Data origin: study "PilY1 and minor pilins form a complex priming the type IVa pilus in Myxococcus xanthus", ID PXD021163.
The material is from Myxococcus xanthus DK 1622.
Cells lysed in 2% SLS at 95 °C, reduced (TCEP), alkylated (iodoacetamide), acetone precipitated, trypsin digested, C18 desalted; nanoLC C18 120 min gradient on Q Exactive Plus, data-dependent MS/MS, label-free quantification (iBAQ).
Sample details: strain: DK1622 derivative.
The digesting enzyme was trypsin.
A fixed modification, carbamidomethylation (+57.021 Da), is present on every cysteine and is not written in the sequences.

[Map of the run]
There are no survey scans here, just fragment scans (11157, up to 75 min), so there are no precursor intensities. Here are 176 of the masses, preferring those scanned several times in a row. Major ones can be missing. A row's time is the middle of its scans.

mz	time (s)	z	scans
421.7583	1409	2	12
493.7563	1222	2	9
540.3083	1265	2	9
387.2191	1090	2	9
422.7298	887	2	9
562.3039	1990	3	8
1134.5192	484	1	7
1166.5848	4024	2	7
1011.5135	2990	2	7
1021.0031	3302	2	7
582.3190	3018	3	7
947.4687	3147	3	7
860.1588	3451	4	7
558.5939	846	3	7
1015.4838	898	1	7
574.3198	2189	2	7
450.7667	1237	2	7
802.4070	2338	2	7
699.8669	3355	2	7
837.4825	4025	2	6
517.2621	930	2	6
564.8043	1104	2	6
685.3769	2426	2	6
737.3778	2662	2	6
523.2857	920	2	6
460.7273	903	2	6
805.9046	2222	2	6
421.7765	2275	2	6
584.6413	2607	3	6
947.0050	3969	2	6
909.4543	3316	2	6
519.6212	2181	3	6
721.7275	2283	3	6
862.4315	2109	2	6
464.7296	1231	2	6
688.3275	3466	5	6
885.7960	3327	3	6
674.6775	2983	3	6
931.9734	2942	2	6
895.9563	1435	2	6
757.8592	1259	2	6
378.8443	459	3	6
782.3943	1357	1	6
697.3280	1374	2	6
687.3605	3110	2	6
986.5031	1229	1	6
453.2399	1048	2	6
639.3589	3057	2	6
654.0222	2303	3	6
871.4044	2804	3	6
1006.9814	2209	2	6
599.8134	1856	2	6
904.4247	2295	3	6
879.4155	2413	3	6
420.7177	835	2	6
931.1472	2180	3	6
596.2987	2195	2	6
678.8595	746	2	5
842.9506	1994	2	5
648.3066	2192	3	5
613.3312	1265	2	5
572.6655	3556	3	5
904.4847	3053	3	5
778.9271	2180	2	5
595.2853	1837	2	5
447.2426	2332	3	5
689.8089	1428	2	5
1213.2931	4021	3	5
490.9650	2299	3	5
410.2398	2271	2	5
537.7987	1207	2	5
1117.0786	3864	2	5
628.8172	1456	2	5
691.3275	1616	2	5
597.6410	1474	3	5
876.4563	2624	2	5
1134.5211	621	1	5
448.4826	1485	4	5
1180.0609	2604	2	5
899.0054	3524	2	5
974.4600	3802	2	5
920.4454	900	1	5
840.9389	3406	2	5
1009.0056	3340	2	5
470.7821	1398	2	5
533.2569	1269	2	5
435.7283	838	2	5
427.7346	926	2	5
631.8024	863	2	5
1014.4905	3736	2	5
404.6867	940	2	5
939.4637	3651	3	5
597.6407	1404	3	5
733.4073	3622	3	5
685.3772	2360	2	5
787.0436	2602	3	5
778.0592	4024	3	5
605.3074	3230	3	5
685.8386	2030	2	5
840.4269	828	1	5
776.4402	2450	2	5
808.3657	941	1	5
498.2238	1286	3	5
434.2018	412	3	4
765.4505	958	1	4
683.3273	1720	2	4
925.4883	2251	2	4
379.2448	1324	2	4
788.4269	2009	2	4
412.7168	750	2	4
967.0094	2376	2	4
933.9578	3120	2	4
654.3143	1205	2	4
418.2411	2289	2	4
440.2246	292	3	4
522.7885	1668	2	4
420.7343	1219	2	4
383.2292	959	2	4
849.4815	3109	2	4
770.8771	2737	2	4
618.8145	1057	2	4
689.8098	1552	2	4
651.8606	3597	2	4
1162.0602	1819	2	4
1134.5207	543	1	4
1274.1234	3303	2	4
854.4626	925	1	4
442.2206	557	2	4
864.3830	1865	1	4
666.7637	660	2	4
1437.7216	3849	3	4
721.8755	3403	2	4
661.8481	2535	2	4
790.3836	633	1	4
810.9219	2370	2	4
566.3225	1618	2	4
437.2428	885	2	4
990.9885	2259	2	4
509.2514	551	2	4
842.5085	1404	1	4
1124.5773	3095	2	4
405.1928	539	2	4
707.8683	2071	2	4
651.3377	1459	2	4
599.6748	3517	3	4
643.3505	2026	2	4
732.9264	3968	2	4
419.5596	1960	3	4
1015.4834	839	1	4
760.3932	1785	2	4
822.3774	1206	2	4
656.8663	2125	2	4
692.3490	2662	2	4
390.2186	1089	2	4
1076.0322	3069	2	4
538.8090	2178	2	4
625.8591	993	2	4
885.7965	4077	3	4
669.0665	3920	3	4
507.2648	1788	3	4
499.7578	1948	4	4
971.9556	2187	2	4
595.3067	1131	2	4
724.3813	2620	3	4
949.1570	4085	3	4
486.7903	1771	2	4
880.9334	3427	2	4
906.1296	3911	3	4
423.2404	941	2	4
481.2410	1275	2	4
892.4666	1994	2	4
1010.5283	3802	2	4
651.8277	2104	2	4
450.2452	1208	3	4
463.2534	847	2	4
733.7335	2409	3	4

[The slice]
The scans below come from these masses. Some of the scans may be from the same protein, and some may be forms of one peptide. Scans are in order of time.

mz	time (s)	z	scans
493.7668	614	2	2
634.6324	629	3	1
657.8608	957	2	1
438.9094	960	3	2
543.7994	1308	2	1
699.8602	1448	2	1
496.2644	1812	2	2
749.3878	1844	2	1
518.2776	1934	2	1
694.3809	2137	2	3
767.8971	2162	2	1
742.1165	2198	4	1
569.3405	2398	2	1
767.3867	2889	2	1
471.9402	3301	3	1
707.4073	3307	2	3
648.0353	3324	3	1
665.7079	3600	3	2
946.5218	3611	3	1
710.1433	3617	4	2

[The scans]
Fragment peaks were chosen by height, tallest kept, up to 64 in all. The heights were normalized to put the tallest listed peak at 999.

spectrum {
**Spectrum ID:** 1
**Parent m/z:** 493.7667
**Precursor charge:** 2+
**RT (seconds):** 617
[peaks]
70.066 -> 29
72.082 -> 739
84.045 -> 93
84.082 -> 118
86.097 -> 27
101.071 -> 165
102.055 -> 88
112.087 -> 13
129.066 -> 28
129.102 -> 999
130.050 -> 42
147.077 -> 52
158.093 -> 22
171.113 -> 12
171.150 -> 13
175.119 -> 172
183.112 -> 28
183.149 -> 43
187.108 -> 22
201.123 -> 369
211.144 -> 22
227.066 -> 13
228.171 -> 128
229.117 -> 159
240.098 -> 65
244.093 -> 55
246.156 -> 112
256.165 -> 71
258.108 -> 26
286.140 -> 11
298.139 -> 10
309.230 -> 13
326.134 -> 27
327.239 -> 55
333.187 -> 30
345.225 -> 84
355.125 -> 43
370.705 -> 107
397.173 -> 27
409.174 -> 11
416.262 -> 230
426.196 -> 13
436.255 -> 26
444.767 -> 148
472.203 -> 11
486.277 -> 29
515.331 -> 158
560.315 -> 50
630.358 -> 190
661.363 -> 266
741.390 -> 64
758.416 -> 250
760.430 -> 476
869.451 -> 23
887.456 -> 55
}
Matched peaks:
mz,ion
175.119,y(1)+
246.156,y(2)+
345.225,y(3)+
416.262,y(4)+
515.331,y(5)+
630.358,y(6)+
758.416,y(7)+
887.456,y(8)+
229.117,b(2)+
472.203,b(4)+
158.093,y(1)-NH3+
370.705,y(7)-H2O++
869.451,y(8)-H2O+
201.123,a(2)+
171.113,int(VA)
240.098,int(EQ-H2O)
244.093,int(QD)
258.108,int(EQ)
286.140,int(DVA)
72.082,immonium V
84.045,immonium E-H2O
101.071,immonium Q
102.055,immonium E
112.087,immonium R-NH3
Sequences that fit:
* VEQDVAVAR: firm, 99%
Protein: Efflux transporter, HAE1 family, outer membrane efflux protein (MXAN_5030, Q1D2D8)

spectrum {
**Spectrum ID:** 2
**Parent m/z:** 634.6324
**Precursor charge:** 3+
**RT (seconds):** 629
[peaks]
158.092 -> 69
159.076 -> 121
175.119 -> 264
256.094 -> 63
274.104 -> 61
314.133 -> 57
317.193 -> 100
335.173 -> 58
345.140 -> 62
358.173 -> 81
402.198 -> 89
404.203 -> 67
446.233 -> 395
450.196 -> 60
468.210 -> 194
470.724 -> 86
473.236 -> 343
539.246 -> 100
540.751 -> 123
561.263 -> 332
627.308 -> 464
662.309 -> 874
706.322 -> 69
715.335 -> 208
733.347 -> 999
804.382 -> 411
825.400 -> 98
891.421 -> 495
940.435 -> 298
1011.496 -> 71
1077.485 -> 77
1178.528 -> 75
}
Matched peaks:
mz,ion
175.119,y(1)+
317.193,y(3)+
446.233,y(4)+
561.263,y(5)+
662.309,y(6)+
733.347,y(7)+
804.382,y(8)+
891.421,y(9)+
1077.485,y(11)+
539.246,y(11)++
1178.528,y(12)+
715.335,y(15)++
402.198,b(4)+
473.236,b(5)+
627.308,b(7)+
825.400,b(9)+
940.435,b(10)+
470.724,b(10)++
158.092,y(1)-NH3+
358.173,y(7)-H2O++
706.322,y(15)-H2O++
404.203,b(9)-H2O++
540.751,b(12)-H2O++
159.076,int(AS)
256.094,int(SGE-H2O)
274.104,int(SGE)
314.133,int(PTD)
345.140,int(SGEA)
468.210,int(PGPTD)
Sequences that fit:
* KSGEAPGPTDASAATDEAAR: firm, 99%
Protein: Uncharacterized protein (MXAN_4070, Q1D525)

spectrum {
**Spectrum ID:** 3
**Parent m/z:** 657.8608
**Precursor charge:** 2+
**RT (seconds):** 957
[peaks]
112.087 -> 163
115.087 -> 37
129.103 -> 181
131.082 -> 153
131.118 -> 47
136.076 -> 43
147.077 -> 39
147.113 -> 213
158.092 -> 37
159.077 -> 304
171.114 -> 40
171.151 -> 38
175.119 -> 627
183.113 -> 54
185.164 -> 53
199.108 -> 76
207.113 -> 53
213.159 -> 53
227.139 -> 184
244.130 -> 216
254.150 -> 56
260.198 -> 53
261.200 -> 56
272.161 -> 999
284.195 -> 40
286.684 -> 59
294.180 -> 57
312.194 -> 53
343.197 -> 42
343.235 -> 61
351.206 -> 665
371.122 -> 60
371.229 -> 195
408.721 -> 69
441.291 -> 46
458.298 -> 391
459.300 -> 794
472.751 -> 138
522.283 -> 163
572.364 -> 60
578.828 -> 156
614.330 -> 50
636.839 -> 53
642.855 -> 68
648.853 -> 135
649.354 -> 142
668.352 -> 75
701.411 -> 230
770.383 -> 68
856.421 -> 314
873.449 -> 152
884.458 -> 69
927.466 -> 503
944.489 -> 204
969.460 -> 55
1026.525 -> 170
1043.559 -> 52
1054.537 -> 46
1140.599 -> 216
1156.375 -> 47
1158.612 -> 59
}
Matched peaks:
mz,ion
175.119,y(1)+
572.364,y(4)+
701.411,y(5)+
408.721,y(6)++
873.449,y(7)+
944.489,y(8)+
472.751,y(8)++
1043.559,y(9)+
522.283,y(9)++
578.828,y(10)++
159.077,b(2)+
272.161,b(3)+
371.229,b(4)+
1140.599,b(11)+
158.092,y(1)-NH3+
856.421,y(7)-NH3+
927.466,y(8)-NH3+
1026.525,y(9)-NH3+
254.150,b(3)-H2O+
131.082,a(2)+
343.235,a(4)+
648.853,prec-H2O++
649.354,prec-NH3++
171.114,int(VA)
185.164,int(LV-CO)
213.159,int(LV)
284.195,int(ALV)
112.087,immonium R-NH3
Sequences that fit:
* SALVAGDEQLRR: firm, 99%
Protein: Efflux transporter, HAE1 family, outer membrane efflux protein (MXAN_5030, Q1D2D8)

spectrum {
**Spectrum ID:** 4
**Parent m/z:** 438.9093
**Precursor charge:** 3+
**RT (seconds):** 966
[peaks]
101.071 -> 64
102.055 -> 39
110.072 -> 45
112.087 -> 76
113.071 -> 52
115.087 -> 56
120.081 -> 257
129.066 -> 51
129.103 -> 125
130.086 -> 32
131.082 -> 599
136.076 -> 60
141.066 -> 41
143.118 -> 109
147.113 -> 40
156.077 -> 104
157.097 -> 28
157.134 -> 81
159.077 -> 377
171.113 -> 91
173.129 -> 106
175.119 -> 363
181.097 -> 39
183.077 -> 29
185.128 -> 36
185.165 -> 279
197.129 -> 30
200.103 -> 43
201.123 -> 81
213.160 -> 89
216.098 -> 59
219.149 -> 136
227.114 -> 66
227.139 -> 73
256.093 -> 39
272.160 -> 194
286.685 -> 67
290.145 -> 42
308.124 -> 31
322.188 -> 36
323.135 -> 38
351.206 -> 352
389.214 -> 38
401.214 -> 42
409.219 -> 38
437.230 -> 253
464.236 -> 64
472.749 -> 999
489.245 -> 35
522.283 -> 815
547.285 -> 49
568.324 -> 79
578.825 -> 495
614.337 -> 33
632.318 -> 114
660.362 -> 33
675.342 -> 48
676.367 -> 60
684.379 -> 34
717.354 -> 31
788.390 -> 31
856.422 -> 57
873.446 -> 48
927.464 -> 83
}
Same neutral mass as scan 3, in a different charge state and at about the same time. The peaks in common include scan 3's b(2)+, b(3)+, y(1)+, y(7)+, y(8)++, y(9)++ and y(10)++.
Matched peaks:
mz,ion
175.119,y(1)+
286.685,y(4)++
351.206,y(5)++
873.446,y(7)+
437.230,y(7)++
472.749,y(8)++
522.283,y(9)++
578.825,y(10)++
159.077,b(2)+
272.160,b(3)+
684.379,y(5)-NH3+
856.422,y(7)-NH3+
927.464,y(8)-NH3+
464.236,y(8)-NH3++
141.066,b(2)-H2O+
131.082,a(2)+
129.066,int(AG)
143.118,int(VA-CO)
157.134,int(AL-CO)
171.113,int(VA)
185.128,int(AL)
185.165,int(LV-CO)
213.160,int(LV)
101.071,immonium Q
102.055,immonium E
112.087,immonium R-NH3
Sequences that fit:
* SALVAGDEQLRR: firm, 99%
Protein: Efflux transporter, HAE1 family, outer membrane efflux protein (MXAN_5030, Q1D2D8)

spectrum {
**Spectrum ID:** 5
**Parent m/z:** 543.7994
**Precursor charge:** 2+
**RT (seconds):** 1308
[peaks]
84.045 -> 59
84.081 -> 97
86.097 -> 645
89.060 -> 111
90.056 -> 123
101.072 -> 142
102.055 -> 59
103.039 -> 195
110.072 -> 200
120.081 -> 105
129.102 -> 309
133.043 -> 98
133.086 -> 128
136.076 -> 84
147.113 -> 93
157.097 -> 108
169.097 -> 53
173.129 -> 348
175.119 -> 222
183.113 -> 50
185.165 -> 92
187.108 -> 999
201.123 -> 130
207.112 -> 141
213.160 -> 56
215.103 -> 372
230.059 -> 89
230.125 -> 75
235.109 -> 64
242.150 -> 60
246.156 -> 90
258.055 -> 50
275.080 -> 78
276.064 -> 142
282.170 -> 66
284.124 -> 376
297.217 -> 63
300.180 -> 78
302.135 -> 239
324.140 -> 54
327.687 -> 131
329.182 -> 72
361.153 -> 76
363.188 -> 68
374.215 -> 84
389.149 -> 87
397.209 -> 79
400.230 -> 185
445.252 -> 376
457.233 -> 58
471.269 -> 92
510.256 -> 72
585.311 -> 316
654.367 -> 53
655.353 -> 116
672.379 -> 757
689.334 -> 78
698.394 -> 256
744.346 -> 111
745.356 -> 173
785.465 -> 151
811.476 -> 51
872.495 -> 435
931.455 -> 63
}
Matched peaks:
mz,ion
175.119,y(1)+
246.156,y(2)+
374.215,y(3)+
445.252,y(4)+
672.379,y(6)+
785.465,y(7)+
872.495,y(8)+
215.103,b(2)+
302.135,b(3)+
655.353,y(6)-NH3+
284.124,b(3)-H2O+
397.209,b(4)-H2O+
187.108,a(2)+
173.129,int(SI-CO)
183.113,int(SI-H2O)
201.123,int(SI)
242.150,int(IQ)
329.182,int(SIQ)
84.045,immonium Q-NH3
86.097,immonium L/I
101.072,immonium Q
Sequences that fit:
* DVSIQVAQAR: firm, 99%
Protein: Efflux transporter, HAE1 family, outer membrane efflux protein (MXAN_5030, Q1D2D8)

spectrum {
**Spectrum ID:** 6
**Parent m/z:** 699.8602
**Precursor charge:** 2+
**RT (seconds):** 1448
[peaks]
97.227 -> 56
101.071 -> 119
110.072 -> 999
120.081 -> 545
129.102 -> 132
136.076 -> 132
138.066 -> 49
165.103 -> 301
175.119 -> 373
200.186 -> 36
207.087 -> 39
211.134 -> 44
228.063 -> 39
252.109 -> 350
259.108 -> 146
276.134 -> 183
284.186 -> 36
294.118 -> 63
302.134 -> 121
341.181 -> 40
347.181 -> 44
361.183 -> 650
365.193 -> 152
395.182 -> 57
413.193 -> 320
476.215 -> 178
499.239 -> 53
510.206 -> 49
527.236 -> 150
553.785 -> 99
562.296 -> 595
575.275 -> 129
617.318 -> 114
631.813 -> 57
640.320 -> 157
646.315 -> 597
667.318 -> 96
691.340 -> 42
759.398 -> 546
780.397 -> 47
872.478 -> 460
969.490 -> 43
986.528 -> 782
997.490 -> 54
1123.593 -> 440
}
Matched peaks:
mz,ion
175.119,y(1)+
361.183,y(3)+
476.215,y(4)+
575.275,y(5)+
646.315,y(6)+
759.398,y(7)+
872.478,y(8)+
986.528,y(9)+
1123.593,y(10)+
562.296,y(10)++
276.134,b(2)+
413.193,b(3)+
527.236,b(4)+
640.320,b(5)+
969.490,y(9)-NH3+
553.785,y(10)-NH3++
617.318,y(11)-H2O++
259.108,b(2)-NH3+
395.182,b(3)-H2O+
510.206,b(4)-NH3+
499.239,a(4)+
691.340,prec-NH3++
252.109,int(HN)
365.193,int(HNL)
101.071,immonium Q
110.072,immonium H
120.081,immonium F
Sequences that fit:
* FQHNLIAVDGER: firm, 99%
Protein: FAD/NAD(P)-binding domain-containing protein (MXAN_0181, Q1DFV9)

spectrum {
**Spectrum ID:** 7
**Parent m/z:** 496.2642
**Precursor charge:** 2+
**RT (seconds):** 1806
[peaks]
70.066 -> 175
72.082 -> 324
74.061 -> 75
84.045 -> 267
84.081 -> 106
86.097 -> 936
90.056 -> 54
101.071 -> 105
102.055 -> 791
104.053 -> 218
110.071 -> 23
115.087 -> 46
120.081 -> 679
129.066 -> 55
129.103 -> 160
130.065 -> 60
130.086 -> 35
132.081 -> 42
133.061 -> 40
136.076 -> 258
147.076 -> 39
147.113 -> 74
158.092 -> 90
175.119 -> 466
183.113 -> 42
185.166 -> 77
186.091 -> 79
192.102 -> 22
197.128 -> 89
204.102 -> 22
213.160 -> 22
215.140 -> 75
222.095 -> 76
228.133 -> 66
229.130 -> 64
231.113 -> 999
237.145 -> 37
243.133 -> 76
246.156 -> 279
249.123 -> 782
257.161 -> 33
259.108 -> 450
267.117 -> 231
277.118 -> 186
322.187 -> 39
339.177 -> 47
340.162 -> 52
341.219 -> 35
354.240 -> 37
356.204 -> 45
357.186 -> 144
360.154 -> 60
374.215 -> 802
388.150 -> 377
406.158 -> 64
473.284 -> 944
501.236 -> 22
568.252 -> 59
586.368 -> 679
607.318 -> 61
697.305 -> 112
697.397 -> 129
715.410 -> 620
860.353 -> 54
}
Matched peaks:
mz,ion
175.119,y(1)+
246.156,y(2)+
374.215,y(3)+
473.284,y(4)+
237.145,y(4)++
586.368,y(5)+
715.410,y(6)+
277.118,b(2)+
406.158,b(3)+
158.092,y(1)-NH3+
229.130,y(2)-NH3+
356.204,y(3)-H2O+
357.186,y(3)-NH3+
697.397,y(6)-H2O+
259.108,b(2)-H2O+
388.150,b(3)-H2O+
501.236,b(4)-H2O+
102.055,a(1)+
249.123,a(2)+
185.166,int(LV-CO)
213.160,int(LV)
215.140,int(EL-CO)
228.133,int(VQ)
243.133,int(EL)
341.219,int(LVQ)
72.082,immonium V
84.045,immonium E-H2O
86.097,immonium L/I
101.071,immonium Q
120.081,immonium F
Sequences that fit:
* EFELVQAR: firm, 99%
Protein: Efflux transporter, HAE1 family, outer membrane efflux protein (MXAN_5030, Q1D2D8)

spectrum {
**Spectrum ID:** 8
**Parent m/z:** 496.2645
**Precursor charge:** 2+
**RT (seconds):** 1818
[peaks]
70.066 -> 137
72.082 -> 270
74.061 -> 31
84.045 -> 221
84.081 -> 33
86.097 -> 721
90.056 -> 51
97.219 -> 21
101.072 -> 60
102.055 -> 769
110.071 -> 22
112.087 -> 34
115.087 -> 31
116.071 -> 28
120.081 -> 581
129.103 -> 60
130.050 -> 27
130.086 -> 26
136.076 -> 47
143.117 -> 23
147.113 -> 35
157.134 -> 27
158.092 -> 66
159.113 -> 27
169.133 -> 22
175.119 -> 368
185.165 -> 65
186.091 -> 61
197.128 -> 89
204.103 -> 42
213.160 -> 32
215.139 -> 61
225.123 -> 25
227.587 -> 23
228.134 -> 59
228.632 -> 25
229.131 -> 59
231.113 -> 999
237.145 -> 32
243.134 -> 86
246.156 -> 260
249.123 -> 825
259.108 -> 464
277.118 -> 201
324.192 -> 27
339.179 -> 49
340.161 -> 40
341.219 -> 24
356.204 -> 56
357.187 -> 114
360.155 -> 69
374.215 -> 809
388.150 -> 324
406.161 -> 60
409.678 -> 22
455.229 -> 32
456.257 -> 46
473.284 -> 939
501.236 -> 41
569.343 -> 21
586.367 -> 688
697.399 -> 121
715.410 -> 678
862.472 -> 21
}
Same precursor as scan 7 and at about the same time. The peaks in common include scan 7's b(3)+, y(1)+, y(2)+, y(3)+, y(4)+, y(4)++, y(5)+ and y(6)+.
Matched peaks:
mz,ion
175.119,y(1)+
246.156,y(2)+
374.215,y(3)+
473.284,y(4)+
237.145,y(4)++
586.367,y(5)+
715.410,y(6)+
862.472,y(7)+
277.118,b(2)+
406.161,b(3)+
158.092,y(1)-NH3+
229.131,y(2)-NH3+
356.204,y(3)-H2O+
357.187,y(3)-NH3+
456.257,y(4)-NH3+
228.632,y(4)-NH3++
569.343,y(5)-NH3+
697.399,y(6)-H2O+
259.108,b(2)-H2O+
388.150,b(3)-H2O+
501.236,b(4)-H2O+
102.055,a(1)+
249.123,a(2)+
185.165,int(LV-CO)
213.160,int(LV)
215.139,int(EL-CO)
225.123,int(EL-H2O)
228.134,int(VQ)
243.134,int(EL)
341.219,int(LVQ)
72.082,immonium V
84.045,immonium E-H2O
86.097,immonium L/I
101.072,immonium Q
112.087,immonium R-NH3
120.081,immonium F
Sequences that fit:
* EFELVQAR: firm, 99%
Protein: Efflux transporter, HAE1 family, outer membrane efflux protein (MXAN_5030, Q1D2D8)

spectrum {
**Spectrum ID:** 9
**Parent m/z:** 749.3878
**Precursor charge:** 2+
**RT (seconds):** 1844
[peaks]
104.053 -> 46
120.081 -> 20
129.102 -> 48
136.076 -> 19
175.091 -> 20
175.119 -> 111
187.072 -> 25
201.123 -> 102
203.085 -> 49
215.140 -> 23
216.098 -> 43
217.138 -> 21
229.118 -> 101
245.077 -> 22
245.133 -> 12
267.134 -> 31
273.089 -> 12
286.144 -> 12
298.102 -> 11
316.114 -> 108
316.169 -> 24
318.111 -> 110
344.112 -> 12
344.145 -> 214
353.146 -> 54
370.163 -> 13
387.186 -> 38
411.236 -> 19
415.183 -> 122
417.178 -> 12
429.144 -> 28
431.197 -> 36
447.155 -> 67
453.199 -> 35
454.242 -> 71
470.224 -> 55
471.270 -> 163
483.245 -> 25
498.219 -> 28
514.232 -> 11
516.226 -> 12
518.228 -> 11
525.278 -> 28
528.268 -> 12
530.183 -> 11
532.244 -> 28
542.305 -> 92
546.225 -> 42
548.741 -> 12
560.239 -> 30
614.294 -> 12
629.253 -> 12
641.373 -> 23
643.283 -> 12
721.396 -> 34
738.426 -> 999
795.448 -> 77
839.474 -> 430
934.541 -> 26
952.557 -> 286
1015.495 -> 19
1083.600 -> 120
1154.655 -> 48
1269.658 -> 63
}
Matched peaks:
mz,ion
175.119,y(1)+
471.270,y(4)+
542.305,y(5)+
641.373,y(6)+
738.426,y(7)+
839.474,y(8)+
952.557,y(9)+
1083.600,y(10)+
1269.658,y(12)+
229.118,b(2)+
344.145,b(3)+
415.183,b(4)+
546.225,b(5)+
454.242,y(4)-NH3+
525.278,y(5)-NH3+
721.396,y(7)-NH3+
411.236,y(8)-H2O++
934.541,y(9)-H2O+
201.123,a(2)+
387.186,a(4)+
518.228,a(5)+
175.091,int(AM-CO)
187.072,int(DA)
203.085,int(AM)
215.140,int(LT)
217.138,int(ML-CO)
245.077,int(ED)
245.133,int(ML)
298.102,int(EDA-H2O)
316.114,int(EDA)
316.169,int(AML)
318.111,int(DAM)
431.197,int(DAML)
447.155,int(EDAM)
104.053,immonium M
Sequences that fit:
* VEDAMLTPVAPAQR: firm, 99%
Protein: Efflux transporter, HAE1 family, outer membrane efflux protein (MXAN_5030, Q1D2D8)

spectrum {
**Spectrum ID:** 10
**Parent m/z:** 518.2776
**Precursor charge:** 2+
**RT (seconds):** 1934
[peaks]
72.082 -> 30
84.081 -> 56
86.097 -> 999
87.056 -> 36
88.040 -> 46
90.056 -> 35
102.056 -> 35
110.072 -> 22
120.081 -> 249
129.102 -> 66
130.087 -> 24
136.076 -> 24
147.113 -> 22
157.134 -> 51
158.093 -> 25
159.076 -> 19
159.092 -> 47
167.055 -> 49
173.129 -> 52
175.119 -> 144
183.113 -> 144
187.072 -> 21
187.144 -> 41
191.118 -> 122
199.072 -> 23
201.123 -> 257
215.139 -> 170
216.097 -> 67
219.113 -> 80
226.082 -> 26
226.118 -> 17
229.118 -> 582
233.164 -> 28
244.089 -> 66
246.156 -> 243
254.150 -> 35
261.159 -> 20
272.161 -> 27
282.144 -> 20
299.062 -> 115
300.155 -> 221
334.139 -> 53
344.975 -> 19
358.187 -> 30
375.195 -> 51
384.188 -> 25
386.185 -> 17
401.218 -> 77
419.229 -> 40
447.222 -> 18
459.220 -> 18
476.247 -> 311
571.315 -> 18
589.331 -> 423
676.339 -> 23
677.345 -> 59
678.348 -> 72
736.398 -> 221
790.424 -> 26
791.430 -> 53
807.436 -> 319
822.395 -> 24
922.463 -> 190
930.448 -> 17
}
Matched peaks:
mz,ion
175.119,y(1)+
246.156,y(2)+
375.195,y(3)+
476.247,y(4)+
589.331,y(5)+
736.398,y(6)+
807.436,y(7)+
922.463,y(8)+
229.118,b(2)+
300.155,b(3)+
447.222,b(4)+
158.093,y(1)-NH3+
459.220,y(4)-NH3+
571.315,y(5)-H2O+
282.144,b(3)-H2O+
201.123,a(2)+
272.161,a(3)+
419.229,a(4)+
159.076,int(DA-CO)
187.072,int(DA)
187.144,int(LT-CO)
191.118,int(AF-CO)
215.139,int(LT)
219.113,int(AF)
233.164,int(FL-CO)
261.159,int(FL)
334.139,int(DAF)
86.097,immonium L/I
88.040,immonium D
102.056,immonium E
120.081,immonium F
Sequences that fit:
* LDAFLTEAR: firm, 99%
Protein: Efflux transporter, HAE1 family, outer membrane efflux protein (MXAN_5030, Q1D2D8)

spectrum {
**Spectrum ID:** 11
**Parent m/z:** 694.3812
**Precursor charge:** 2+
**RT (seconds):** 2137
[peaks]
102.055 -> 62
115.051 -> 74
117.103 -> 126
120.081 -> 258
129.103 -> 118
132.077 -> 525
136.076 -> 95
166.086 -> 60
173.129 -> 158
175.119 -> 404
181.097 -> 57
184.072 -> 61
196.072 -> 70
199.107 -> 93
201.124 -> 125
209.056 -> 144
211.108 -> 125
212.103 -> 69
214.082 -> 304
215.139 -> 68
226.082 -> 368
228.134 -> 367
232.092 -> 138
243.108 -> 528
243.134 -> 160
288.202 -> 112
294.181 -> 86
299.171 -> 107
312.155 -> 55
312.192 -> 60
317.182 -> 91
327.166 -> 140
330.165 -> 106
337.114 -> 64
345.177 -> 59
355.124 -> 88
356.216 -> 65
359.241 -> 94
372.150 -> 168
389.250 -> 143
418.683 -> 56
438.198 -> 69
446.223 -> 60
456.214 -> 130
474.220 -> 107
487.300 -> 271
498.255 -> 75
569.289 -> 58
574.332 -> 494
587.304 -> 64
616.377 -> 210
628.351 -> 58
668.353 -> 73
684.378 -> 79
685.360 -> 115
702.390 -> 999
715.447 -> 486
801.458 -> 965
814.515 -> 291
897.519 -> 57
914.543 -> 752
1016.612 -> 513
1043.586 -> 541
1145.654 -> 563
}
Matched peaks:
mz,ion
175.119,y(1)+
288.202,y(2)+
359.241,y(3)+
487.300,y(5)+
574.332,y(6)+
702.390,y(7)+
801.458,y(8)+
914.543,y(9)+
1043.586,y(10)+
232.092,b(3)+
345.177,b(4)+
474.220,b(5)+
587.304,b(6)+
684.378,y(7)-H2O+
685.360,y(7)-NH3+
897.519,y(9)-NH3+
214.082,b(3)-H2O+
327.166,b(4)-H2O+
456.214,b(5)-H2O+
569.289,b(6)-H2O+
317.182,a(4)+
446.223,a(5)+
173.129,int(SL-CO)
201.124,int(SL)
215.139,int(LE-CO)
228.134,int(VQ)
243.134,int(LE)
312.155,int(SLE-H2O)
330.165,int(SLE)
356.216,int(LEL)
102.055,immonium E
Sequences that fit:
* GSSLELVQSGAALR: firm, 99%
Protein: Efflux transporter, HAE1 family, outer membrane efflux protein (MXAN_5030, Q1D2D8)
Probable co-eluting peptide: NQETTVVNITLR, 2+, precursor 694.38. Ions: b(2)+ 243.108, b(3)+ 372.150, y(3)+ 389.250, y(5)+ 616.377, y(6)+ 715.447, y(7)+ 814.515, y(9)+ 1016.612, y(10)+ 1145.654

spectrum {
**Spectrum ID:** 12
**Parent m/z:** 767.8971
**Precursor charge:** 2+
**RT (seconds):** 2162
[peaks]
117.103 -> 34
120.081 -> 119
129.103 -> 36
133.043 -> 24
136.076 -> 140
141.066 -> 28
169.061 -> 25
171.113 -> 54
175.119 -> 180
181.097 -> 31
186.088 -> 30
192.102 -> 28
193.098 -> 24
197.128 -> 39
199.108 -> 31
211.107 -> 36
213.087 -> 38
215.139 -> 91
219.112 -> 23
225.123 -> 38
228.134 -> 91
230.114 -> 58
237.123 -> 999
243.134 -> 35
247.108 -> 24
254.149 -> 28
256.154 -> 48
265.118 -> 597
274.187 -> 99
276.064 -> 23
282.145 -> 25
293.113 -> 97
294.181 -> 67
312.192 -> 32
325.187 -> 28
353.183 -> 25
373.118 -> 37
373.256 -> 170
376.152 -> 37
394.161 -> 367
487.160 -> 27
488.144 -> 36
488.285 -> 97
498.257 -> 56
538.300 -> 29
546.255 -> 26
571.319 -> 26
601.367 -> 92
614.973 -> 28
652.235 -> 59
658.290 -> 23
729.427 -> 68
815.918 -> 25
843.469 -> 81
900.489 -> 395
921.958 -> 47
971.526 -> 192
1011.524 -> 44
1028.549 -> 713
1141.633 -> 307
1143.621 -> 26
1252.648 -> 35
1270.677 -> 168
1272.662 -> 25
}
Matched peaks:
mz,ion
175.119,y(1)+
274.187,y(2)+
373.256,y(3)+
488.285,y(4)+
601.367,y(5)+
729.427,y(6)+
843.469,y(7)+
900.489,y(8)+
971.526,y(9)+
1028.549,y(10)+
1141.633,y(11)+
571.319,y(11)++
1270.677,y(12)+
265.118,b(2)+
394.161,b(3)+
1011.524,y(10)-NH3+
247.108,b(2)-H2O+
376.152,b(3)-H2O+
546.255,b(5)-H2O+
237.123,a(2)+
171.113,int(LG)
186.088,int(GAG)
215.139,int(EL-CO)
225.123,int(EL-H2O)
243.134,int(EL)
293.113,int(YE)
136.076,immonium Y
Sequences that fit:
* TYELGAGNQLDVVR: firm, 99%
Protein: Efflux transporter, HAE1 family, outer membrane efflux protein (MXAN_5030, Q1D2D8)

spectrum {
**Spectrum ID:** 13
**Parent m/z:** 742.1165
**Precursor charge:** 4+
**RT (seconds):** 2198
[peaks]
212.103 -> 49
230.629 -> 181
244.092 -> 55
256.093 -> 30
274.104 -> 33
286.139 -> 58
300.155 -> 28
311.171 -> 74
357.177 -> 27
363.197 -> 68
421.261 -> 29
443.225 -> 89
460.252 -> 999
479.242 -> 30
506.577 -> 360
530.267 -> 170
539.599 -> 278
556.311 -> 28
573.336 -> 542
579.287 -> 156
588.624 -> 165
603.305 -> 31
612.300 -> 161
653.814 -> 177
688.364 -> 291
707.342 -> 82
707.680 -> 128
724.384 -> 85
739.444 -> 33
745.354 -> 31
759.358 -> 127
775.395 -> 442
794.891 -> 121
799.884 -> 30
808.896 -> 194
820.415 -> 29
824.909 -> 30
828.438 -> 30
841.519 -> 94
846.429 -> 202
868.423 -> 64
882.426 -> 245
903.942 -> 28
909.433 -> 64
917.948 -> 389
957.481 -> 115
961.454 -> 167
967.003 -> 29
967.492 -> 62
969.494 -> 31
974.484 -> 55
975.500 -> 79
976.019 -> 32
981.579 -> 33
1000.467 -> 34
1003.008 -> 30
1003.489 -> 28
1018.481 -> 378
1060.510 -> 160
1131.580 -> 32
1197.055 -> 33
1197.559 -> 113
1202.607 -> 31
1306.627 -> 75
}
Matched peaks:
mz,ion
363.197,y(3)+
460.252,y(4)+
230.629,y(4)++
573.336,y(5)+
688.364,y(6)+
775.395,y(7)+
846.429,y(8)+
961.454,y(9)+
1018.481,y(10)+
1131.580,y(11)+
1202.607,y(12)+
579.287,b(5)+
820.415,b(7)+
957.481,b(8)+
479.242,b(8)++
1306.627,b(11)+
653.814,b(11)++
759.358,b(13)++
506.577,b(13)+++
808.896,b(14)++
539.599,b(14)+++
882.426,b(15)++
588.624,b(15)+++
917.948,b(16)++
612.300,b(16)+++
974.484,b(17)++
1003.008,b(18)++
1060.510,b(19)++
707.342,b(19)+++
1197.055,b(22)++
868.423,b(24)+++
443.225,y(4)-NH3+
556.311,y(5)-NH3+
1000.467,y(10)-H2O+
799.884,b(14)-H2O++
909.433,b(16)-NH3++
212.103,int(PN)
244.092,int(GDA)
256.093,int(DAS-H2O)
274.104,int(DAS)
286.139,int(LGD)
311.171,int(PNV)
357.177,int(ALGD)
707.680,b(19)+++ isotope
Sequences that fit:
* ADKYTLQHPDHPNVFALGDASDLPTSR: firm, 99%
Protein: FAD/NAD(P)-binding domain-containing protein (MXAN_0181, Q1DFV9)

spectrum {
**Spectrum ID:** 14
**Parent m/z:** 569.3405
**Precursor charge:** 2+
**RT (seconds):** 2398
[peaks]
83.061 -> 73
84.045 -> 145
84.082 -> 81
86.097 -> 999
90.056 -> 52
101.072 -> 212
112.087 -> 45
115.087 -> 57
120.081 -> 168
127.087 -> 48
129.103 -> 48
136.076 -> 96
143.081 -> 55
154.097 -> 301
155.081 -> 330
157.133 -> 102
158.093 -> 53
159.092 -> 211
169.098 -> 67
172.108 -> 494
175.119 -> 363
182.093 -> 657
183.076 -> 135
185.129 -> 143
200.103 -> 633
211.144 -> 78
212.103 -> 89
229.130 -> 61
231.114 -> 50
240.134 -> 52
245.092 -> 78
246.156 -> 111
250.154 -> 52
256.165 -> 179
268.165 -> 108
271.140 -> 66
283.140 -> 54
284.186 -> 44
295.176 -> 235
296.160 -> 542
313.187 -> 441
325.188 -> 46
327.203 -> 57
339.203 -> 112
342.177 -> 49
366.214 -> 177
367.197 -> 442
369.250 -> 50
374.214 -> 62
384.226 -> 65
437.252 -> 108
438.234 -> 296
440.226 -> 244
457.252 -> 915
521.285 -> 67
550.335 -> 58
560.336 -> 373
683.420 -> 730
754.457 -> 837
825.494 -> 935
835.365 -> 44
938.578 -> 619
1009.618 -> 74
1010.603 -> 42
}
Matched peaks:
mz,ion
175.119,y(1)+
246.156,y(2)+
457.252,y(4)+
683.420,y(6)+
754.457,y(7)+
825.494,y(8)+
938.578,y(9)+
1009.618,y(10)+
200.103,b(2)+
313.187,b(3)+
384.226,b(4)+
158.093,y(1)-NH3+
229.130,y(2)-NH3+
440.226,y(4)-NH3+
182.093,b(2)-H2O+
183.076,b(2)-NH3+
295.176,b(3)-H2O+
296.160,b(3)-NH3+
366.214,b(4)-H2O+
367.197,b(4)-NH3+
437.252,b(5)-H2O+
438.234,b(5)-NH3+
550.335,b(6)-H2O+
101.072,a(1)+
172.108,a(2)+
560.336,prec-H2O++
115.087,int(AA-CO)
143.081,int(AA)
157.133,int(AL-CO)
185.129,int(AL)
211.144,int(LP)
212.103,int(PN)
256.165,int(ALA)
283.140,int(PNA)
325.188,int(LPN)
327.203,int(ALAA)
369.250,int(LAAL)
84.045,immonium Q-NH3
86.097,immonium L/I
112.087,immonium R-NH3
Sequences that fit:
* QALAALLPNAR: firm, 99%
Protein: Efflux transporter, HAE1 family, outer membrane efflux protein (MXAN_5030, Q1D2D8)

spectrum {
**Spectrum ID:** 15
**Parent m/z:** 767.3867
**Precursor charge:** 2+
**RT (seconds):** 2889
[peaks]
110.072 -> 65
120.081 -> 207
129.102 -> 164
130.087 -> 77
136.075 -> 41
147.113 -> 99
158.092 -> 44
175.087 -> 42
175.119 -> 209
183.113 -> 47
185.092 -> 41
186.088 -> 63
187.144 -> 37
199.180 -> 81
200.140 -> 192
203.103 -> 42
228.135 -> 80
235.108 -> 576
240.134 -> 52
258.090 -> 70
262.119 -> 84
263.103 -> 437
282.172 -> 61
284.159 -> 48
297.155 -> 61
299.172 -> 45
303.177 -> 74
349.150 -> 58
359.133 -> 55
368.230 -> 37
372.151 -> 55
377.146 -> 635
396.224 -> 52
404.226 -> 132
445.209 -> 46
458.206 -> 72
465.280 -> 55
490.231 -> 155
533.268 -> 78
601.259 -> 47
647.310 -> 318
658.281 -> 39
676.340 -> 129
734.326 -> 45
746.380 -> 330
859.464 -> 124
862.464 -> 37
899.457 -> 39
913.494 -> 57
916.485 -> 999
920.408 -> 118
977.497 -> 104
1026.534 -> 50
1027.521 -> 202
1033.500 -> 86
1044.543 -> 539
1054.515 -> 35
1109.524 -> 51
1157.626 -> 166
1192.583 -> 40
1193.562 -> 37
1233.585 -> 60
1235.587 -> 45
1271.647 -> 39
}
Matched peaks:
mz,ion
175.119,y(1)+
303.177,y(2)+
404.226,y(3)+
533.268,y(4)+
647.310,y(5)+
746.380,y(6)+
859.464,y(7)+
916.485,y(8)+
1044.543,y(9)+
1157.626,y(10)+
263.103,b(2)+
377.146,b(3)+
490.231,b(4)+
158.092,y(1)-NH3+
899.457,y(8)-NH3+
1026.534,y(9)-H2O+
1027.521,y(9)-NH3+
359.133,b(3)-H2O+
601.259,b(5)-NH3+
658.281,b(6)-NH3+
235.108,a(2)+
349.150,a(3)+
186.088,int(QG)
200.140,int(NL-CO)
228.135,int(NL)
262.119,int(FN)
299.172,int(LQG)
120.081,immonium F
Sequences that fit:
* DFNLQGLVNETQR: firm, 99%
Protein: Efflux transporter, HAE1 family, outer membrane efflux protein (MXAN_5030, Q1D2D8)

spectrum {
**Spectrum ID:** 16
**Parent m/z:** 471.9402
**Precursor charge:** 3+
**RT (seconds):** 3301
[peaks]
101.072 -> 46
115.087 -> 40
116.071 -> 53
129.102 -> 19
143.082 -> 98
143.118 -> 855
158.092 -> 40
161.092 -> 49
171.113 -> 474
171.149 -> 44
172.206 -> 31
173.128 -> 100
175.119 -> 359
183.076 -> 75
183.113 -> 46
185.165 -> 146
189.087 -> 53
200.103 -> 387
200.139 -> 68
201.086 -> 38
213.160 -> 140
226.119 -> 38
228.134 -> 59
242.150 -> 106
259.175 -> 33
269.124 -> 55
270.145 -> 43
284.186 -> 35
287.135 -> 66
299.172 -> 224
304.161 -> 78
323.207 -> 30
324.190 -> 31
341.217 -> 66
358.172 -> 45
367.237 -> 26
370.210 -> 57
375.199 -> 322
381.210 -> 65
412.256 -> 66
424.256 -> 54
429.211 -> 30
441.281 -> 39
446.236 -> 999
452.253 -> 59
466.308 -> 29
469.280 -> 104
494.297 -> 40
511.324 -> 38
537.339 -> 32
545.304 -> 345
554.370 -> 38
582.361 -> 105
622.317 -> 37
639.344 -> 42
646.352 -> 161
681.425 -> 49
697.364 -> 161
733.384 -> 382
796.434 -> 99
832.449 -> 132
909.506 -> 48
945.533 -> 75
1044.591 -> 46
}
Matched peaks:
mz,ion
175.119,y(1)+
304.161,y(2)+
375.199,y(3)+
446.236,y(4)+
545.304,y(5)+
646.352,y(6)+
733.384,y(7)+
832.449,y(8)+
945.533,y(9)+
171.113,b(2)+
242.150,b(3)+
370.210,b(4)+
469.280,b(5)+
582.361,b(6)+
681.425,b(7)+
158.092,y(1)-NH3+
287.135,y(2)-NH3+
358.172,y(3)-NH3+
429.211,y(4)-NH3+
452.253,b(5)-NH3+
143.118,a(2)+
441.281,a(5)+
554.370,a(6)+
115.087,int(AA-CO)
143.082,int(AA)
161.092,int(ST-CO)
183.076,int(AE-H2O)
185.165,int(VL-CO)
189.087,int(ST)
200.103,int(AQ)
200.139,int(QV-CO)
201.086,int(AE)
213.160,int(VL)
228.134,int(QV)
299.172,int(AQV)
341.217,int(QVL)
412.256,int(LAQV)
101.072,immonium Q
Sequences that fit:
* GLAQVLVSTVAAER: firm, 99%
Protein: Efflux transporter, HAE1 family, outer membrane efflux protein (MXAN_5030, Q1D2D8)

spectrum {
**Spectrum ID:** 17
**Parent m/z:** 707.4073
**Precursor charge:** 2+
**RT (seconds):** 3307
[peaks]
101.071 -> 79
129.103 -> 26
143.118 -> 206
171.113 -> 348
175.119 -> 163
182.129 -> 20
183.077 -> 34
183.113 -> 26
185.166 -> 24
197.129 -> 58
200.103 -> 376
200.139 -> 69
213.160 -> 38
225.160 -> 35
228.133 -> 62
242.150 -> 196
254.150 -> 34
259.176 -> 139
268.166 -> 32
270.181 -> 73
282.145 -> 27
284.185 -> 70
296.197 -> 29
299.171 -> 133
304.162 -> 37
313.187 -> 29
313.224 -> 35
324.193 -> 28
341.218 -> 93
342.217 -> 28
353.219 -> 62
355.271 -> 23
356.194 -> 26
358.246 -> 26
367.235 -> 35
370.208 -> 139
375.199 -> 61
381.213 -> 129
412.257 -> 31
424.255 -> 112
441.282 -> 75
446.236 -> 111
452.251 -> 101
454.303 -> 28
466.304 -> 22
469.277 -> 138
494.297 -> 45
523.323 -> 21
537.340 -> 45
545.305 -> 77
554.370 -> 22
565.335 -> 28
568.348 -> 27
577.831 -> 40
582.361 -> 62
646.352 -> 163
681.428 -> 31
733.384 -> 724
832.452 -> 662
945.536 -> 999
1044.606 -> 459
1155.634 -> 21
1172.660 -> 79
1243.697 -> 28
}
Same neutral mass as scan 16, at another charge and at about the same time. Recurring here: that scan's y(2)+, y(3)+, y(4)+, y(5)+, y(6)+, y(7)+, y(8)+ and y(9)+.
Matched peaks:
mz,ion
175.119,y(1)+
304.162,y(2)+
375.199,y(3)+
446.236,y(4)+
545.305,y(5)+
646.352,y(6)+
733.384,y(7)+
832.452,y(8)+
945.536,y(9)+
1044.606,y(10)+
1172.660,y(11)+
1243.697,y(12)+
171.113,b(2)+
242.150,b(3)+
370.208,b(4)+
469.277,b(5)+
582.361,b(6)+
681.428,b(7)+
1155.634,y(11)-NH3+
577.831,y(11)-H2O++
452.251,b(5)-NH3+
565.335,b(6)-NH3+
143.118,a(2)+
441.282,a(5)+
554.370,a(6)+
185.166,int(VL-CO)
200.103,int(AQ)
200.139,int(QV-CO)
213.160,int(VL)
228.133,int(QV)
299.171,int(AQV)
313.187,int(LAQ)
341.218,int(QVL)
412.257,int(LAQV)
101.071,immonium Q
Sequences that fit:
* GLAQVLVSTVAAER: firm, 99%
Protein: Efflux transporter, HAE1 family, outer membrane efflux protein (MXAN_5030, Q1D2D8)

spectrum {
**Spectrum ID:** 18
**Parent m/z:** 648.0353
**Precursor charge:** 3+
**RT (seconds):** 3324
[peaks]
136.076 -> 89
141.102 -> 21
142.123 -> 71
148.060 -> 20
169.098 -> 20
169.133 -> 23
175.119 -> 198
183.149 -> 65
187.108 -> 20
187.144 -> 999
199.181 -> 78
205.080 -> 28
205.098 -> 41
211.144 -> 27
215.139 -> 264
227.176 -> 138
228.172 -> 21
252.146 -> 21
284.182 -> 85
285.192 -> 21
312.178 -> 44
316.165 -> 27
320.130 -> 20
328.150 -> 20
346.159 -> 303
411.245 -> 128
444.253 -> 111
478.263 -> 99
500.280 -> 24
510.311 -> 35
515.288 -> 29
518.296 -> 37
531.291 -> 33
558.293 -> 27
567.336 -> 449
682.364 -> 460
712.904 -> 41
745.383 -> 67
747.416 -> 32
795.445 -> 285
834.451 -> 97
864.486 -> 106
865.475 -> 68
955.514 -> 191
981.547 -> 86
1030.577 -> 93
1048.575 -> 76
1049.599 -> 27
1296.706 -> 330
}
Matched peaks:
mz,ion
175.119,y(1)+
312.178,y(2)+
411.245,y(3)+
510.311,y(4)+
567.336,y(5)+
682.364,y(6)+
795.445,y(7)+
981.547,y(9)+
1296.706,y(12)+
712.904,y(13)++
864.486,y(16)++
215.139,b(2)+
518.296,b(5)+
1048.575,b(10)+
1030.577,b(10)-H2O+
187.144,a(2)+
169.098,int(SV-H2O)
187.108,int(SV)
205.098,int(FG)
228.172,int(VK)
285.192,int(GVK)
316.165,int(PFA)
Sequences that fit:
* TIFGVKPFASVLDGVVHR: firm, 99%
Protein: FAD/NAD(P)-binding domain-containing protein (MXAN_0181, Q1DFV9)

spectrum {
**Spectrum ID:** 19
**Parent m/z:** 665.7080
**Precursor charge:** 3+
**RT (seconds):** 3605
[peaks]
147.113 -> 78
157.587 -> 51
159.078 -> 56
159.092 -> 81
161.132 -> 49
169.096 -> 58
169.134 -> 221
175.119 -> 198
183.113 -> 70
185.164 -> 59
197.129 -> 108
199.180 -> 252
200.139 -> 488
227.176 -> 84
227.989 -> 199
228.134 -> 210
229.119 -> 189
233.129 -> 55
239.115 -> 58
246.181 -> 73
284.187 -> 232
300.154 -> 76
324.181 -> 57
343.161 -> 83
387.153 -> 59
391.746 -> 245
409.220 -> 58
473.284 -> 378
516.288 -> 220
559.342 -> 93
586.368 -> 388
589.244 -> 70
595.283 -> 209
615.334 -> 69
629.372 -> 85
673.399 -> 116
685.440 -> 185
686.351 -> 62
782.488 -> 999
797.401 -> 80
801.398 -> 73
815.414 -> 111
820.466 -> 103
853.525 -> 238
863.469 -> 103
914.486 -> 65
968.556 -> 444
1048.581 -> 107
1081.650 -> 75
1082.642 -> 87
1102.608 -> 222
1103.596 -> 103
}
Matched peaks:
mz,ion
175.119,y(1)+
473.284,y(4)+
586.368,y(5)+
685.440,y(6)+
782.488,y(7)+
391.746,y(7)++
853.525,y(8)+
968.556,y(9)+
1081.650,y(10)+
227.176,b(2)+
615.334,b(6)+
815.414,b(8)+
914.486,b(9)+
797.401,b(8)-H2O+
199.180,a(2)+
169.096,int(AP)
169.134,int(PV-CO)
197.129,int(PV)
229.119,int(EV)
300.154,int(AEV)
387.153,int(DAAE)
Sequences that fit:
* LLTTDAAEVIDAPVLGLQR: firm, 99%
Protein: Uncharacterized protein (MXAN_6819, Q1CXD7)

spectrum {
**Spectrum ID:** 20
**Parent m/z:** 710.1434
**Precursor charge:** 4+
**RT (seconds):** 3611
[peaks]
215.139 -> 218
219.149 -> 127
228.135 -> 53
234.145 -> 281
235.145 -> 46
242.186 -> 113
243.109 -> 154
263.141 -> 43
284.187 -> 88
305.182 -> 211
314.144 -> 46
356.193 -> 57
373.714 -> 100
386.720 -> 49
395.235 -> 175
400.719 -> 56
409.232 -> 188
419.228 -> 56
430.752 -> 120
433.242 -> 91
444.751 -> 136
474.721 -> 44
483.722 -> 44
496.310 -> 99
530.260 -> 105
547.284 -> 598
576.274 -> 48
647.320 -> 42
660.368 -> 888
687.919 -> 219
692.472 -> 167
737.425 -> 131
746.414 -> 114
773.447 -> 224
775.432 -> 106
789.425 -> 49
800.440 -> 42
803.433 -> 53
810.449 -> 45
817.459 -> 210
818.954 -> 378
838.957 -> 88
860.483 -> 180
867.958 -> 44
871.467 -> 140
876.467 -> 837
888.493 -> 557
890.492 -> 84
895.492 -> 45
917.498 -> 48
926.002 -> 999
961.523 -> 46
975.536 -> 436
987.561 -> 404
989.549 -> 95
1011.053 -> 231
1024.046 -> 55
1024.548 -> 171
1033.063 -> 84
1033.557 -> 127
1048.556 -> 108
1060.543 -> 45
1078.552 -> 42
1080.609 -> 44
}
Matched peaks:
mz,ion
234.145,y(2)+
305.182,y(3)+
433.242,y(4)+
547.284,y(5)+
660.368,y(6)+
773.447,y(7)+
860.483,y(8)+
961.523,y(9)+
1048.556,y(10)+
737.425,y(14)++
818.954,y(15)++
876.467,y(16)++
926.002,y(17)++
975.536,y(18)++
1011.053,y(19)++
242.186,b(2)+
746.414,b(6)+
373.714,b(6)++
817.459,b(7)+
409.232,b(7)++
888.493,b(8)+
444.751,b(8)++
987.561,b(9)+
810.449,b(14)++
838.957,b(15)++
895.492,b(16)++
989.549,b(18)++
1033.063,b(19)++
530.260,y(5)-NH3+
867.958,y(16)-NH3++
400.719,b(7)-NH3++
871.467,b(8)-NH3+
1024.046,b(19)-H2O++
1024.548,b(19)-NH3++
228.135,int(VQ)
235.145,int(YV-CO)
243.109,int(QN)
263.141,int(YV)
314.144,int(QNA)
356.193,int(LNQ)
1033.557,b(19)++ isotope
Sequences that fit:
* IKYVQNAAVVDYVRGISTSILNQASK: firm, 99%
Protein: Peptidase, M48 (Ste24 endopeptidase) family (MXAN_5933, Q1CZV3)

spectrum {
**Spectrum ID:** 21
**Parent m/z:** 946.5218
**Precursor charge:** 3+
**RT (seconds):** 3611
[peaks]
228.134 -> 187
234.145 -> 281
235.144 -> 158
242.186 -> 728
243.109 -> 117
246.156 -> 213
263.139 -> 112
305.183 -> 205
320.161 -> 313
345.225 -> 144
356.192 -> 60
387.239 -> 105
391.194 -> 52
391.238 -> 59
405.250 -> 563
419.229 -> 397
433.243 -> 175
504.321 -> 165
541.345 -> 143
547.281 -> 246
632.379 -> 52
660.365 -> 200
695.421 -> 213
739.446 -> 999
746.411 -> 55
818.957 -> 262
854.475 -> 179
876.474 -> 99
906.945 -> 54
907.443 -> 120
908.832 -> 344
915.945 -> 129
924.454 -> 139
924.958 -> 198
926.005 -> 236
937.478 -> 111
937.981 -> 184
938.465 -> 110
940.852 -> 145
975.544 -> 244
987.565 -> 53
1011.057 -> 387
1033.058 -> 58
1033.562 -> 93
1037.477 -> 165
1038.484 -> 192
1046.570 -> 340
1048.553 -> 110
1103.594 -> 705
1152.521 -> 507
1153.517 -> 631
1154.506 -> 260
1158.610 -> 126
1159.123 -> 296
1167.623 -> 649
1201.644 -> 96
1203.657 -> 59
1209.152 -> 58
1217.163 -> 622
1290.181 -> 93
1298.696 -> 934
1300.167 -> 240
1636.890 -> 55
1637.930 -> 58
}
Same neutral mass as scan 20, at another charge and at about the same time. Recurring here: that scan's y(5)+, y(6)+, y(10)+, y(15)++, y(16)++, y(17)++, y(18)++ and y(19)++.
Matched peaks:
mz,ion
234.145,y(2)+
305.183,y(3)+
433.243,y(4)+
547.281,y(5)+
660.365,y(6)+
1048.553,y(10)+
1636.890,y(15)+
818.957,y(15)++
876.474,y(16)++
926.005,y(17)++
975.544,y(18)++
1011.057,y(19)++
1046.570,y(20)++
1103.594,y(21)++
1167.623,y(22)++
1217.163,y(23)++
1298.696,y(24)++
908.832,y(25)+++
242.186,b(2)+
405.250,b(3)+
504.321,b(4)+
632.379,b(5)+
746.411,b(6)+
987.565,b(9)+
1201.644,b(11)+
1033.058,b(19)++
1158.610,y(22)-H2O++
1159.123,y(22)-NH3++
1290.181,y(24)-NH3++
387.239,b(3)-H2O+
940.852,prec-NH3+++
228.134,int(VQ)
235.144,int(YV-CO)
243.109,int(QN)
263.139,int(YV)
356.192,int(LNQ)
1033.562,b(19)++ isotope
Sequences that fit:
* IKYVQNAAVVDYVRGISTSILNQASK: firm, 99%
Protein: Peptidase, M48 (Ste24 endopeptidase) family (MXAN_5933, Q1CZV3)

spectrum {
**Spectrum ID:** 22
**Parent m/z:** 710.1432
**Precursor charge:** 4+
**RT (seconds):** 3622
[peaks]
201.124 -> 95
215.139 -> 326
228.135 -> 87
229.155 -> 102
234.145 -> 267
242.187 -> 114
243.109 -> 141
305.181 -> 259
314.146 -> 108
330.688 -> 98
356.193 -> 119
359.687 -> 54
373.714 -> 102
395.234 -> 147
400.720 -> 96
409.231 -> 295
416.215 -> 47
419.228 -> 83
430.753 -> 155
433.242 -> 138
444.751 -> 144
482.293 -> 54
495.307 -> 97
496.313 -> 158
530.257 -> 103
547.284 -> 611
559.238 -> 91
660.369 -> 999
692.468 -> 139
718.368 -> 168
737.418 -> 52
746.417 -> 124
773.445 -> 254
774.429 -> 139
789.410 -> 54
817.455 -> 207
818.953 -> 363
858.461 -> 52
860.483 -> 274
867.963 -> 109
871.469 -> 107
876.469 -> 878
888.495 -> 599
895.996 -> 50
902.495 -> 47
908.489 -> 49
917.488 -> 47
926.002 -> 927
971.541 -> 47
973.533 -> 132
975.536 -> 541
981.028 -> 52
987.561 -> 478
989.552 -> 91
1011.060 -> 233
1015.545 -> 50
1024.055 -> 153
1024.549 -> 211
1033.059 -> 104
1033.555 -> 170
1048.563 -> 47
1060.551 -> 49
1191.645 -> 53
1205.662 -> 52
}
The same neutral mass as scan 21, at another charge and at about the same time. The peaks in common include scan 21's y(5)+, y(6)+, y(10)+, y(15)++, y(16)++, y(17)++, y(18)++ and y(19)++.
Matched peaks:
mz,ion
234.145,y(2)+
305.181,y(3)+
433.242,y(4)+
547.284,y(5)+
660.369,y(6)+
330.688,y(6)++
773.445,y(7)+
860.483,y(8)+
1048.563,y(10)+
737.418,y(14)++
818.953,y(15)++
876.469,y(16)++
926.002,y(17)++
975.536,y(18)++
1011.060,y(19)++
242.187,b(2)+
746.417,b(6)+
373.714,b(6)++
817.455,b(7)+
409.231,b(7)++
888.495,b(8)+
444.751,b(8)++
987.561,b(9)+
1033.059,b(19)++
416.215,y(4)-NH3+
530.257,y(5)-NH3+
867.963,y(16)-NH3++
917.488,y(17)-NH3++
400.720,b(7)-NH3++
871.469,b(8)-NH3+
981.028,b(18)-NH3++
1024.055,b(19)-H2O++
1024.549,b(19)-NH3++
201.124,int(IS)
228.135,int(VQ)
243.109,int(QN)
314.146,int(QNA)
356.193,int(LNQ)
1033.555,b(19)++ isotope
Sequences that fit:
* IKYVQNAAVVDYVRGISTSILNQASK: firm, 99%
Protein: Peptidase, M48 (Ste24 endopeptidase) family (MXAN_5933, Q1CZV3)

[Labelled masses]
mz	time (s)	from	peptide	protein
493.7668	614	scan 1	VEQDVAVAR	Efflux transporter, HAE1 family, outer membrane efflux protein (Q1D2D8)
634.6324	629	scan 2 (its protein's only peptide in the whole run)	KSGEAPGPTDASAATDEAAR	Uncharacterized protein (Q1D525) (rests on one peptide)
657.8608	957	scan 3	SALVAGDEQLRR	Efflux transporter, HAE1 family, outer membrane efflux protein (Q1D2D8)
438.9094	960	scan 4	SALVAGDEQLRR	Efflux transporter, HAE1 family, outer membrane efflux protein (Q1D2D8)
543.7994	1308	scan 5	DVSIQVAQAR	Efflux transporter, HAE1 family, outer membrane efflux protein (Q1D2D8)
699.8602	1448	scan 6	FQHNLIAVDGER	FAD/NAD(P)-binding domain-containing protein (Q1DFV9)
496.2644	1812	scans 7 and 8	EFELVQAR	Efflux transporter, HAE1 family, outer membrane efflux protein (Q1D2D8)
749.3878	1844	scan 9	VEDAMLTPVAPAQR	Efflux transporter, HAE1 family, outer membrane efflux protein (Q1D2D8)
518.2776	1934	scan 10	LDAFLTEAR	Efflux transporter, HAE1 family, outer membrane efflux protein (Q1D2D8)
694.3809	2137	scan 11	GSSLELVQSGAALR	Efflux transporter, HAE1 family, outer membrane efflux protein (Q1D2D8)
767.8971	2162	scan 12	TYELGAGNQLDVVR	Efflux transporter, HAE1 family, outer membrane efflux protein (Q1D2D8)
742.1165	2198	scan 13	ADKYTLQHPDHPNVFALGDASDLPTSR	FAD/NAD(P)-binding domain-containing protein (Q1DFV9)
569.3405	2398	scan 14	QALAALLPNAR	Efflux transporter, HAE1 family, outer membrane efflux protein (Q1D2D8)
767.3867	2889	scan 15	DFNLQGLVNETQR	Efflux transporter, HAE1 family, outer membrane efflux protein (Q1D2D8)
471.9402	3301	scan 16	GLAQVLVSTVAAER	Efflux transporter, HAE1 family, outer membrane efflux protein (Q1D2D8)
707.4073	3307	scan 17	GLAQVLVSTVAAER	Efflux transporter, HAE1 family, outer membrane efflux protein (Q1D2D8)
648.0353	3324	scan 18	TIFGVKPFASVLDGVVHR	FAD/NAD(P)-binding domain-containing protein (Q1DFV9)
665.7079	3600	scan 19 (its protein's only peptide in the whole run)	LLTTDAAEVIDAPVLGLQR	Uncharacterized protein (Q1CXD7) (rests on one peptide)
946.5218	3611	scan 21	IKYVQNAAVVDYVRGISTSILNQASK	Peptidase, M48 (Ste24 endopeptidase) family (Q1CZV3)
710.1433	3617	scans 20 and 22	IKYVQNAAVVDYVRGISTSILNQASK	Peptidase, M48 (Ste24 endopeptidase) family (Q1CZV3)

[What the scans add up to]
- Scans 1, 3, 4, 5, 7, 8, 9, 10, 11, 12, 14, 15, 16 and 17: 11 peptides of Efflux transporter, HAE1 family, outer membrane efflux protein (MXAN_5030, Q1D2D8). These scans cover residues 34-47, 82-92, 174-187, 209-243, 263-275, 375-384, 420-433 and 443-459 of its 462 residues.
- Scans 6, 13 and 18: 3 peptides of FAD/NAD(P)-binding domain-containing protein (MXAN_0181, Q1DFV9). These scans cover residues 237-254, 261-272 and 325-351 of its 443 residues.